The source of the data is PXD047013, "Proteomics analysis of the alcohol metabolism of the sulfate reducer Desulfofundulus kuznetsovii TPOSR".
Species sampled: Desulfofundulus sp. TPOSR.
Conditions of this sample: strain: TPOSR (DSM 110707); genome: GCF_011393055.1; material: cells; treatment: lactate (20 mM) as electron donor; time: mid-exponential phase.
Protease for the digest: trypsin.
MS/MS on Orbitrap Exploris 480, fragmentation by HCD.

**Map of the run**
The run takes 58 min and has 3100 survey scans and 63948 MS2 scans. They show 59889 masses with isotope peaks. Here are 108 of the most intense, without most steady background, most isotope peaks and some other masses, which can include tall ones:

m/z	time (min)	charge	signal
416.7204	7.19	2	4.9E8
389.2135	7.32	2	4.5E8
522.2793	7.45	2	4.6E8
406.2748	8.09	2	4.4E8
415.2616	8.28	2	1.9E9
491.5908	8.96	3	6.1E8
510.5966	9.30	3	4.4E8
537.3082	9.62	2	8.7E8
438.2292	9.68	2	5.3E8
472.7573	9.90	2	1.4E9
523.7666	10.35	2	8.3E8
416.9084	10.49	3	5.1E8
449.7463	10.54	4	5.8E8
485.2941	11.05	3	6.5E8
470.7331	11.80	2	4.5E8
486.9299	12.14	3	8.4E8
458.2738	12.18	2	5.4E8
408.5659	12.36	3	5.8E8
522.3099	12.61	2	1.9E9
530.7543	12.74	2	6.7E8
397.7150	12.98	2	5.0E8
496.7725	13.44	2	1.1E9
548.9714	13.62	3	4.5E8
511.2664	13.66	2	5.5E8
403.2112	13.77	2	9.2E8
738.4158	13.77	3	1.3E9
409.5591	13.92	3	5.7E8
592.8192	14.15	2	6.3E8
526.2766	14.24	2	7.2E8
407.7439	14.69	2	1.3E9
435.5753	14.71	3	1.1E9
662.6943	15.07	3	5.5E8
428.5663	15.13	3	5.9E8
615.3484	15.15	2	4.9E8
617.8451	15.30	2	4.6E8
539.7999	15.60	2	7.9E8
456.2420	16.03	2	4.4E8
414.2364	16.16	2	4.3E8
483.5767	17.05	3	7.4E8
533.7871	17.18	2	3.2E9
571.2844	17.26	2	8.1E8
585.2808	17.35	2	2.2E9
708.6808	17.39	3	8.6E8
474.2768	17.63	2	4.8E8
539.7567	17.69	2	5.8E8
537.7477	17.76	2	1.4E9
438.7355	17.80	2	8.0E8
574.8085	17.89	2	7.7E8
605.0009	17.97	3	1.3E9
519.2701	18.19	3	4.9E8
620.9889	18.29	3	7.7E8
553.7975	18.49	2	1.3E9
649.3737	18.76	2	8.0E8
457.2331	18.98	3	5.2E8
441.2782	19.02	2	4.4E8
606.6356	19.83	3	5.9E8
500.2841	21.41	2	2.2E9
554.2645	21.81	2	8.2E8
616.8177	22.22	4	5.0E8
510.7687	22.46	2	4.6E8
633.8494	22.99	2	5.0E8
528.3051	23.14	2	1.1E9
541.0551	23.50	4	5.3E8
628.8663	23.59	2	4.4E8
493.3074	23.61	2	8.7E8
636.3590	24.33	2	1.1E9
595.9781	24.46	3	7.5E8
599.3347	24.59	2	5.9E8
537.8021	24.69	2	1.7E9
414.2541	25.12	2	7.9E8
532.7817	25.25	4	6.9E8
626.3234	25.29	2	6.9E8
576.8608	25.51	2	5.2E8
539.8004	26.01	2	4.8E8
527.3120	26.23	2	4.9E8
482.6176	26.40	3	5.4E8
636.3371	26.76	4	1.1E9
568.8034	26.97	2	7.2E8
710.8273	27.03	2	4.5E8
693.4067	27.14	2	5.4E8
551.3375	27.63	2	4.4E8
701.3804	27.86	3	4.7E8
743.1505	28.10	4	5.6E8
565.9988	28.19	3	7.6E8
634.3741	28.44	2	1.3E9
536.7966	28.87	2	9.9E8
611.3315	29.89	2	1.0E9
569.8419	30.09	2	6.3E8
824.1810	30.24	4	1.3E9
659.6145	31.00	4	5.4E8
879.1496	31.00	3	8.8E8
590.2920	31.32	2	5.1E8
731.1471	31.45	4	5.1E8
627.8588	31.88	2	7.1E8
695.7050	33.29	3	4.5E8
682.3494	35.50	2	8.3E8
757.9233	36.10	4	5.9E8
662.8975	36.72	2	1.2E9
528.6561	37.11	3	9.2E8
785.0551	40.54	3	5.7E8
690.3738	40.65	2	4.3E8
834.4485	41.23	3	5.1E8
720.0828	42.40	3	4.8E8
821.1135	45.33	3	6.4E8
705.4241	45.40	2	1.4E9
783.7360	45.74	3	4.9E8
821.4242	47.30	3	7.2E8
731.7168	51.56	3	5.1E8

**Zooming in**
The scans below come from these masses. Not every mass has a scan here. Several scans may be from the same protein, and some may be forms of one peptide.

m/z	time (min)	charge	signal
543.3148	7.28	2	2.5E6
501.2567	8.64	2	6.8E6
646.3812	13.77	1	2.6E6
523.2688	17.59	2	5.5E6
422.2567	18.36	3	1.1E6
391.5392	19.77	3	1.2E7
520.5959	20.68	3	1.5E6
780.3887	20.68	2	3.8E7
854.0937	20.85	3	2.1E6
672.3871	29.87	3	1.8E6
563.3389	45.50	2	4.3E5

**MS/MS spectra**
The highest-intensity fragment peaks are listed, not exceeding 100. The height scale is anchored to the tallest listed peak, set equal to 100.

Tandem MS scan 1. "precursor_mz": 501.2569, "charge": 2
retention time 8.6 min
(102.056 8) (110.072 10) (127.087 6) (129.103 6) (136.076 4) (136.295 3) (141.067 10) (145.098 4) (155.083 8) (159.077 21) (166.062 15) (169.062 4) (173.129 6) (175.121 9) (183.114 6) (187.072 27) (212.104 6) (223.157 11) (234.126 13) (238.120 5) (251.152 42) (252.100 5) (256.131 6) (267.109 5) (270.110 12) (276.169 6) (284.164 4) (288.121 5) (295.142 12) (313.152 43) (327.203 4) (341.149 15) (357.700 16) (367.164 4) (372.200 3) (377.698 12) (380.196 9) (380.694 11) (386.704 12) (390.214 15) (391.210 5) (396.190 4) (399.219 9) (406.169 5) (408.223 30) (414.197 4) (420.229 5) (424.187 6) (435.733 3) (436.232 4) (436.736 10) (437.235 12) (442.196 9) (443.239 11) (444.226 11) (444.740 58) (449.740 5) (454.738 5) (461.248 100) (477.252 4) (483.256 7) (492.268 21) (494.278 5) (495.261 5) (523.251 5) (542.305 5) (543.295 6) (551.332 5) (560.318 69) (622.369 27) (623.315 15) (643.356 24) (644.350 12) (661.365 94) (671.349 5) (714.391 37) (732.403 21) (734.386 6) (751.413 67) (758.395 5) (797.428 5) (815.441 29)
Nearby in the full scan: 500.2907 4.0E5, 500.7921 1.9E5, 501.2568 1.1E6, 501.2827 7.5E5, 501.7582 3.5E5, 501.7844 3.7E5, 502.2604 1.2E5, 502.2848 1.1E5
Identified fragments:
| m/z | ion |
|---|---|
| 175.12 | y1 |
| 276.17 | y2 |
| 390.21 | y3 |
| 461.25 | y4 |
| 560.32 | y5 |
| 661.37 | y6 |
| 732.40 | y7 |
| 815.44 | y8 |
| 408.22 | y8(2+) |
| 187.07 | b2 |
| 270.11 | b3 |
| 341.15 | b4 |
| 442.20 | b5 |
| 372.20 | y3-H2O |
| 443.24 | y4-H2O |
| 444.23 | y4-NH3 |
| 542.31 | y5-H2O |
| 543.30 | y5-NH3 |
| 643.36 | y6-H2O |
| 714.39 | y7-H2O |
| 357.70 | y7-H2O(2+) |
| 797.43 | y8-H2O |
| 399.22 | y8-H2O(2+) |
| 169.06 | b2-H2O |
| 252.10 | b3-H2O |
| 424.19 | b5-H2O |
| 523.25 | b6-H2O |
| 159.08 | a2 |
| 313.15 | a4 |
| 127.09 | int(T[-18.0106]A-CO) |
| 155.08 | int(T[-18.0106]A) |
| 238.12 | int(T[-18.0106]AT-H2O) |
| 256.13 | int(T[-18.0106]AT) |
| 102.06 | imm E |
Sequence: GET[-18.0106]ATVANTR
Confidence: 0.45
Close rivals: GETAT[-18.0106]VANTR (prob. 0.40)
Same sequence; the site is what is uncertain.
Source protein: Thiamine thiazole synthase (thi4, A0A1M6K7G9, Desulfofundulus thermosubterraneus)

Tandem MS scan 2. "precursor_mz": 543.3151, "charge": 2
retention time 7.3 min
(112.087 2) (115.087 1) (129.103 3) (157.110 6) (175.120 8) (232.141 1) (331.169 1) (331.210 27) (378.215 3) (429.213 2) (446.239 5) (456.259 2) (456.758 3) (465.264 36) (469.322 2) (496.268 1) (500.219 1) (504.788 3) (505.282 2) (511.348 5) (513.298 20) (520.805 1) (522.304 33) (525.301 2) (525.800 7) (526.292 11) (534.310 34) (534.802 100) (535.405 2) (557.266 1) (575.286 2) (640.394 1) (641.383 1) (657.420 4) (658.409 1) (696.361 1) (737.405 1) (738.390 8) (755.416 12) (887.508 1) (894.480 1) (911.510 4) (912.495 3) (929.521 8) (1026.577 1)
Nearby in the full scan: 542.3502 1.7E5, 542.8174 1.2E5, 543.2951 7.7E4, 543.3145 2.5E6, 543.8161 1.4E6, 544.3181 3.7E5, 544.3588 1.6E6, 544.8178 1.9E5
Identified fragments:
| m/z | ion |
|---|---|
| 175.12 | y1 |
| 232.14 | y2 |
| 331.21 | y3 |
| 446.24 | y4 |
| 575.29 | y5 |
| 929.52 | y8 |
| 465.26 | y8(2+) |
| 511.35 | b4 |
| 640.39 | b5 |
| 755.42 | b6 |
| 378.22 | b6(2+) |
| 911.51 | b8 |
| 456.26 | b8(2+) |
| 157.11 | y1-H2O |
| 429.21 | y4-NH3 |
| 557.27 | y5-H2O |
| 912.50 | y8-NH3 |
| 737.41 | b6-H2O |
| 738.39 | b6-NH3 |
| 894.48 | b8-NH3 |
| 534.31 | parent-H2O(2+) |
| 534.80 | parent-NH3(2+) |
| 112.09 | imm R-NH3 |
| 456.76 | b8(2+) isotope |
Sequence: RVVREDVGR
Confidence: 0.99
Source protein: NADPH-dependent glutamate synthase beta chain (SAMN02745219_00284, A0A1M6B2G6, Desulfofundulus thermosubterraneus)

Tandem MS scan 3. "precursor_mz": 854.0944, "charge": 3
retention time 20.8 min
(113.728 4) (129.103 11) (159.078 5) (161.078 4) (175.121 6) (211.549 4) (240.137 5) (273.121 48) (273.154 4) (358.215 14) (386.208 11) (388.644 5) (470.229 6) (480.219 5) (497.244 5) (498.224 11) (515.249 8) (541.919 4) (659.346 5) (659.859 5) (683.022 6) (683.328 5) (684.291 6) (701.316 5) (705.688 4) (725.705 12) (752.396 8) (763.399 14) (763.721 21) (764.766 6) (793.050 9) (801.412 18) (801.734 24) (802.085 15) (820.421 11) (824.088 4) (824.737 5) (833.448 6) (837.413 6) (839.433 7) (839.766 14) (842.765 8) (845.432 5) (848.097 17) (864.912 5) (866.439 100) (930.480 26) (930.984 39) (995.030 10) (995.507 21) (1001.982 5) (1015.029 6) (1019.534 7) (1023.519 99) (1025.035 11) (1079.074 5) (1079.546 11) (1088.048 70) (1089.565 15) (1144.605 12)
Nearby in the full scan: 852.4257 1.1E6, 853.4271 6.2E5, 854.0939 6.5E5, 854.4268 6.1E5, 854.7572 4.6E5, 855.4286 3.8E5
Identified fragments:
| m/z | ion |
|---|---|
| 175.12 | y1 |
| 833.45 | y8 |
| 1019.53 | y10 |
| 659.35 | y13(2+) |
| 752.40 | y14(2+) |
| 866.44 | y16(2+) |
| 930.48 | y17(2+) |
| 1023.52 | y19(2+) |
| 1088.05 | y20(2+) |
| 1144.61 | y21(2+) |
| 159.08 | b2 |
| 273.12 | b3 |
| 386.21 | b4 |
| 515.25 | b5 |
| 701.32 | b7 |
| 1079.55 | y20-NH3(2+) |
| 497.24 | b5-H2O |
| 498.22 | b5-NH3 |
| 684.29 | b7-NH3 |
| 848.10 | parent-H2O(3+) |
| 930.98 | y17(2+) isotope |
Sequence: TGNLEGEKPMWAARGETATVANTR
Confidence: 0.90
Source protein: Thiamine thiazole synthase (thi4, A0A1M6K7G9, Desulfofundulus thermosubterraneus)

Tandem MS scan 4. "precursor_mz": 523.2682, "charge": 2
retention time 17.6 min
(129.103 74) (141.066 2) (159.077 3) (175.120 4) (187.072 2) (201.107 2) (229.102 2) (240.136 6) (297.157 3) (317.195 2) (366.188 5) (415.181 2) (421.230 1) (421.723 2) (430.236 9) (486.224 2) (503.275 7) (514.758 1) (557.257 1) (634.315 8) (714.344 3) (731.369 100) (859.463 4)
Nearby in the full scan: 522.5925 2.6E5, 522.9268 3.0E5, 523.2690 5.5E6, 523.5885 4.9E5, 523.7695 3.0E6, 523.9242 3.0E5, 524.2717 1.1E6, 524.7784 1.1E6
Identified fragments:
| m/z | ion |
|---|---|
| 175.12 | y1 |
| 317.20 | y3 |
| 503.28 | y4 |
| 634.32 | y5 |
| 731.37 | y6 |
| 366.19 | y6(2+) |
| 859.46 | y7 |
| 430.24 | y7(2+) |
| 187.07 | b2 |
| 714.34 | y6-NH3 |
| 421.72 | y7-NH3(2+) |
| 297.16 | b3-H2O |
| 159.08 | a2 |
| 514.76 | parent-NH3(2+) |
| 201.11 | int(PM-CO) |
| 229.10 | int(PM) |
| 415.18 | int(PMW) |
| 557.26 | int(PMWAA) |
Sequence: GEKPMWAAR
Confidence: 0.99
Source protein: Thiamine thiazole synthase (thi4, A0A1M6K7G9, Desulfofundulus thermosubterraneus)

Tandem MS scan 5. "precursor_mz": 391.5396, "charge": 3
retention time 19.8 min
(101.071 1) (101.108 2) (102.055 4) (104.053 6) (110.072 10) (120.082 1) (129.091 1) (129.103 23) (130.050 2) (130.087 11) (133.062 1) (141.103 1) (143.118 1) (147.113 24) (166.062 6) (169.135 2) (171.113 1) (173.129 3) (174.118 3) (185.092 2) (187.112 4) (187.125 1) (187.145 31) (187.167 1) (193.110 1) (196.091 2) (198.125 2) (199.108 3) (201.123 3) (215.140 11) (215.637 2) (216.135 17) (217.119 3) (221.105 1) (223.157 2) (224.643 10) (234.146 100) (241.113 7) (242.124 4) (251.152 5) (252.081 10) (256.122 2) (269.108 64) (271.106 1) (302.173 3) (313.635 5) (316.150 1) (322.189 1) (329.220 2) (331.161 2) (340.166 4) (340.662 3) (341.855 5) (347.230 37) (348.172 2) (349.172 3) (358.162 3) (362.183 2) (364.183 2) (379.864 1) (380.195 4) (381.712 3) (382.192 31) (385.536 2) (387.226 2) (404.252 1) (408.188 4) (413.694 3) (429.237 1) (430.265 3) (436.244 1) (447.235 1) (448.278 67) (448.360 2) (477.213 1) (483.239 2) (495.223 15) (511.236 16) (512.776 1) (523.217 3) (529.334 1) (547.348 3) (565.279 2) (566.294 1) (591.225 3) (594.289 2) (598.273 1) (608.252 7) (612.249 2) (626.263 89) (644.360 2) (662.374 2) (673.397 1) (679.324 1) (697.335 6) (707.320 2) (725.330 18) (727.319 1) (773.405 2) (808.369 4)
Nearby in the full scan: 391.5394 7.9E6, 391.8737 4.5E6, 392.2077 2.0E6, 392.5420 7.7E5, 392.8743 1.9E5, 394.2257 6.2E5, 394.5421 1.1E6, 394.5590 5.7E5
Identified fragments:
| m/z | ion |
|---|---|
| 147.11 | y1 |
| 234.15 | y2 |
| 347.23 | y3 |
| 174.12 | y3(2+) |
| 448.28 | y4 |
| 224.64 | y4(2+) |
| 547.35 | y5 |
| 662.37 | y6 |
| 302.17 | y8(3+) |
| 269.11 | b2 |
| 382.19 | b3 |
| 511.24 | b4 |
| 256.12 | b4(2+) |
| 626.26 | b5 |
| 313.64 | b5(2+) |
| 725.33 | b6 |
| 413.69 | b7(2+) |
| 129.10 | y1-H2O |
| 130.09 | y1-NH3 |
| 216.14 | y2-H2O |
| 217.12 | y2-NH3 |
| 329.22 | y3-H2O |
| 430.27 | y4-H2O |
| 215.64 | y4-H2O(2+) |
| 529.33 | y5-H2O |
| 644.36 | y6-H2O |
| 773.41 | y7-H2O |
| 512.78 | y9-NH3(2+) |
| 364.18 | b3-H2O |
| 608.25 | b5-H2O |
| 707.32 | b6-H2O |
| 808.37 | b7-H2O |
| 241.11 | a2 |
| 483.24 | a4 |
| 697.34 | a6 |
| 385.54 | parent-H2O(3+) |
| 173.13 | int(VT-CO) |
| 187.15 | int(TI-CO) |
| 201.12 | int(VT) |
| 215.14 | int(TI) |
| 223.16 | int(HL-CO) |
| 251.15 | int(HL) |
| 316.15 | int(DVT) |
| 358.16 | int(LED) |
| 362.18 | int(HLE-H2O) |
| 380.20 | int(HLE) |
| 429.24 | int(DVTI) |
| 495.22 | int(HLED) |
| 101.11 | imm K |
| 102.06 | imm E |
| 104.05 | imm M |
| 110.07 | imm H |
Sequence: MHLEDVTISK
Confidence: 0.99
Source protein: Thiamine thiazole synthase (thi4, A0A1M6K7G9, Desulfofundulus thermosubterraneus)

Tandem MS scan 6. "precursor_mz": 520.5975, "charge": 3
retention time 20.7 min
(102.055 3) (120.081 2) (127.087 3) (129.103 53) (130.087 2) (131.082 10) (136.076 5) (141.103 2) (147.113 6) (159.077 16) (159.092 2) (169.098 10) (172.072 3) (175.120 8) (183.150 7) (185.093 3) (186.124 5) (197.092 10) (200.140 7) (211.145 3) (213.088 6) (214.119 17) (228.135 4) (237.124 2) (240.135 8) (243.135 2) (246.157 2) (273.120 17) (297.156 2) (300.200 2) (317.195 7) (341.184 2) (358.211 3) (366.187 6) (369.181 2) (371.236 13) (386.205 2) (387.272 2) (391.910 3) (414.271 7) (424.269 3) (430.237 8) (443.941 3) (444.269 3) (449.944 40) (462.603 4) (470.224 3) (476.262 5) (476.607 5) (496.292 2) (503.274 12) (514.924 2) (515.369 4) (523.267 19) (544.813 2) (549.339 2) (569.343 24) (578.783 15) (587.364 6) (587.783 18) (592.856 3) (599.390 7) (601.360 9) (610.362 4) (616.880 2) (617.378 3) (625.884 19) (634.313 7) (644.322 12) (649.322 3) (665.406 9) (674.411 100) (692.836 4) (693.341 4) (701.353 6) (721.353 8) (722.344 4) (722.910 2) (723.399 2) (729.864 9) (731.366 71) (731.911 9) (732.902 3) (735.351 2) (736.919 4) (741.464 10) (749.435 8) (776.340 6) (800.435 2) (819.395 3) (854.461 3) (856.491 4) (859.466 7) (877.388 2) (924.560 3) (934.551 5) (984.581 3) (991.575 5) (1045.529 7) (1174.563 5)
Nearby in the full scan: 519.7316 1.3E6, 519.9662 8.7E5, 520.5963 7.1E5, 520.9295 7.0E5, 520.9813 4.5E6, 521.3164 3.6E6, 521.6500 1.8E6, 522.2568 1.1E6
Against scan 4, the neutral mass is about 514.25 Da heavier. Shared peaks include scan 4's y1, y3, y4, y5, y6, y6(2+), y7 and y7(2+).
Identified fragments:
| m/z | ion |
|---|---|
| 175.12 | y1 |
| 246.16 | y2 |
| 317.20 | y3 |
| 503.27 | y4 |
| 634.31 | y5 |
| 731.37 | y6 |
| 366.19 | y6(2+) |
| 859.47 | y7 |
| 430.24 | y7(2+) |
| 1045.53 | y9 |
| 523.27 | y9(2+) |
| 1174.56 | y10 |
| 701.35 | y12(2+) |
| 729.86 | y13(2+) |
| 159.08 | b2 |
| 273.12 | b3 |
| 386.21 | b4 |
| 578.78 | y10-H2O(2+) |
| 692.84 | y12-NH3(2+) |
| 721.35 | y13-NH3(2+) |
| 369.18 | b4-NH3 |
| 131.08 | a2 |
| 358.21 | a4 |
| 514.92 | parent-NH3(3+) |
| 102.06 | imm E |
| 159.09 | imm W |
| 693.34 | y12-NH3(2+) isotope |
Sequence: TGNLEGEKPMWAAR
Confidence: 0.99
Source protein: Thiamine thiazole synthase (thi4, A0A1M6K7G9, Desulfofundulus thermosubterraneus)

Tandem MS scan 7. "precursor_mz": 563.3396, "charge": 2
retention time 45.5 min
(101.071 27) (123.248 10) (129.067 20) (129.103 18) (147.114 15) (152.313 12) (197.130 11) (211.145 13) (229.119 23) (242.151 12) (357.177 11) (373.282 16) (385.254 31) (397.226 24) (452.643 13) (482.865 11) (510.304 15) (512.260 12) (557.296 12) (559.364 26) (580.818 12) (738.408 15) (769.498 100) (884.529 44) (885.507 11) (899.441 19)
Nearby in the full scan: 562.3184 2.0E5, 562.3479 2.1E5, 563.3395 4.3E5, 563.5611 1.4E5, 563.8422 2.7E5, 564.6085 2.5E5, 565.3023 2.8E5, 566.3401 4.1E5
Identified fragments:
| m/z | ion |
|---|---|
| 147.11 | y1 |
| 373.28 | y3 |
| 559.36 | y4 |
| 769.50 | y6 |
| 385.25 | y6(2+) |
| 884.53 | y7 |
| 129.07 | b2 |
| 242.15 | b3 |
| 357.18 | b4 |
| 129.10 | y1-H2O |
| 101.07 | a2 |
| 211.15 | int(PL) |
| 229.12 | int(LD) |
| 397.23 | int(PLW) |
Sequence: GALDPLWLLK
Confidence: 0.99
Source protein: NADPH-dependent glutamate synthase beta chain (SAMN02745219_00284, A0A1M6B2G6, Desulfofundulus thermosubterraneus)

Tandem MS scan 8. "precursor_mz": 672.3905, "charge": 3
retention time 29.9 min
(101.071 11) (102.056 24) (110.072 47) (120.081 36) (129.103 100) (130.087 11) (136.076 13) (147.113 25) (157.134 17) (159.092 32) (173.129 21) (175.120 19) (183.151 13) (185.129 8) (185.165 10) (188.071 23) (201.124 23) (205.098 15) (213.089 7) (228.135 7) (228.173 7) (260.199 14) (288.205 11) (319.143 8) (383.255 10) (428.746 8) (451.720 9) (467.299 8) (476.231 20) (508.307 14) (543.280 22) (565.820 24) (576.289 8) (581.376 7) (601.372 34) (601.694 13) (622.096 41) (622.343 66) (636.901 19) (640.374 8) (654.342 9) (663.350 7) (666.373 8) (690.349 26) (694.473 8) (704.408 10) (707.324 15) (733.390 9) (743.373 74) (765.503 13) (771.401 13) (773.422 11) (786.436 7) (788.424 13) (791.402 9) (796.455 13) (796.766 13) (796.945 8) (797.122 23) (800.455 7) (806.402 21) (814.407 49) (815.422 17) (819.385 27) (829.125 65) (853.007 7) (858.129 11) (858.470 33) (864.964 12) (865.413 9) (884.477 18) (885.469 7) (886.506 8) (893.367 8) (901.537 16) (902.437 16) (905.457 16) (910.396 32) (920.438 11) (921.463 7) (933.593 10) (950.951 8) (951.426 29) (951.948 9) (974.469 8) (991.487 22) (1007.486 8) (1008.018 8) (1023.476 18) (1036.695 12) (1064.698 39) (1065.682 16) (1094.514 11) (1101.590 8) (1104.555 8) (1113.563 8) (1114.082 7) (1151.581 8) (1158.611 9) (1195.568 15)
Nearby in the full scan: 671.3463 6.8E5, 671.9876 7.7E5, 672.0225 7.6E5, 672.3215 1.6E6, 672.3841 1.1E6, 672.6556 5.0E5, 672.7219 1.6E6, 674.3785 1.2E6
Identified fragments:
| m/z | ion |
|---|---|
| 175.12 | y1 |
| 288.21 | y2 |
| 743.37 | y6 |
| 814.41 | y7 |
| 476.23 | y8(2+) |
| 1151.58 | y10 |
| 576.29 | y10(2+) |
| 581.38 | b5 |
| 694.47 | b6 |
| 765.50 | b7 |
| 383.26 | b7(2+) |
| 1064.70 | b10 |
| 601.37 | b11(2+) |
| 636.90 | b12(2+) |
| 864.96 | y16-NH3(2+) |
| 933.59 | b9-H2O |
| 467.30 | b9-H2O(2+) |
| 1036.70 | a10 |
| 666.37 | parent-H2O(3+) |
| 102.06 | imm E |
| 110.07 | imm H |
Sequence: RLPLTLAVSLHAPNDELR
Confidence: 0.99
Source protein: Probable dual-specificity RNA methyltransferase RlmN (rlmN, A0A1M6BPD6, Desulfofundulus thermosubterraneus)

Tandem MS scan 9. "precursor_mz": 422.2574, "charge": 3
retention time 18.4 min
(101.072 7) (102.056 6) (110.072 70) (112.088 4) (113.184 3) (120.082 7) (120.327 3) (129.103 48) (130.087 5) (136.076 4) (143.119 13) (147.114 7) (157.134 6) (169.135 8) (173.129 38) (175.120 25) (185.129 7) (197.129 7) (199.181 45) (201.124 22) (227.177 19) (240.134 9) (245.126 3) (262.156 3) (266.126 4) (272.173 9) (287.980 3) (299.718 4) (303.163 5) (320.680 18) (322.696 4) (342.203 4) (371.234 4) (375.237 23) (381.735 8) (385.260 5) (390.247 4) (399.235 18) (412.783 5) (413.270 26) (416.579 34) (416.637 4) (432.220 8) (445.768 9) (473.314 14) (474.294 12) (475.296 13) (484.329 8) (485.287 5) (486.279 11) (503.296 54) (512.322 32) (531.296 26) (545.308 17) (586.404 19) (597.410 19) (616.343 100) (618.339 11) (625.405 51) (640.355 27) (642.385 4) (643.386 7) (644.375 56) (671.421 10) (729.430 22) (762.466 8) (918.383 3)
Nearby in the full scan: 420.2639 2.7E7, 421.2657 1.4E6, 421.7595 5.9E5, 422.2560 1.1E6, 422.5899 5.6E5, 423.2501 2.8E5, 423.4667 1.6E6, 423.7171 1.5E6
Identified fragments:
| m/z | ion |
|---|---|
| 175.12 | y1 |
| 375.24 | y3 |
| 503.30 | y4 |
| 640.36 | y5 |
| 320.68 | y5(2+) |
| 399.24 | b3 |
| 512.32 | b4 |
| 625.41 | b5 |
| 762.47 | b6 |
| 381.74 | b6(2+) |
| 445.77 | b7(2+) |
| 245.13 | y2-NH3 |
| 485.29 | y4-H2O |
| 484.33 | a4 |
| 597.41 | a5 |
| 416.58 | parent-NH3(3+) |
| 101.07 | imm Q |
| 102.06 | imm E |
| 110.07 | imm H |
| 112.09 | imm R-NH3 |
Sequence: RLEIIHQLSR
Confidence: 0.99
Source protein: histidine kinase (SAMN02745219_01165, A0A1M6EAU4, Desulfofundulus thermosubterraneus)

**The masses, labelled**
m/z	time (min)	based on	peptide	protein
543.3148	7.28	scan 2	RVVREDVGR	NADPH-dependent glutamate synthase beta chain (A0A1M6B2G6)
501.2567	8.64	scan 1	GET[-18.0106]ATVANTR (site uncertain)	thi4
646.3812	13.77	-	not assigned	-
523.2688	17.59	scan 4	GEKPMWAAR	thi4
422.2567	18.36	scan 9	RLEIIHQLSR	histidine kinase (A0A1M6EAU4)
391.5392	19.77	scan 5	MHLEDVTISK	thi4
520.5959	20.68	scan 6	TGNLEGEKPMWAAR	thi4
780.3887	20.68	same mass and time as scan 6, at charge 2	TGNLEGEKPMWAAR	thi4
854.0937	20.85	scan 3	TGNLEGEKPMWAARGETATVANTR	thi4
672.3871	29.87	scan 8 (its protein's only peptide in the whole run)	RLPLTLAVSLHAPNDELR	rlmN (rests on one peptide)
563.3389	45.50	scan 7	GALDPLWLLK	NADPH-dependent glutamate synthase beta chain (A0A1M6B2G6)

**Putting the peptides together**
- Scans 1, 3, 4, 5 and 6: 5 peptides of Thiamine thiazole synthase (thi4, A0A1M6K7G9, Desulfofundulus thermosubterraneus). These scans cover residues 1-10 and 190-213 of its 257 residues.
- Scans 2 and 7: 2 peptides of NADPH-dependent glutamate synthase beta chain (SAMN02745219_00284, A0A1M6B2G6, Desulfofundulus thermosubterraneus). These scans cover residues 148-156 and 592-601 of its 678 residues.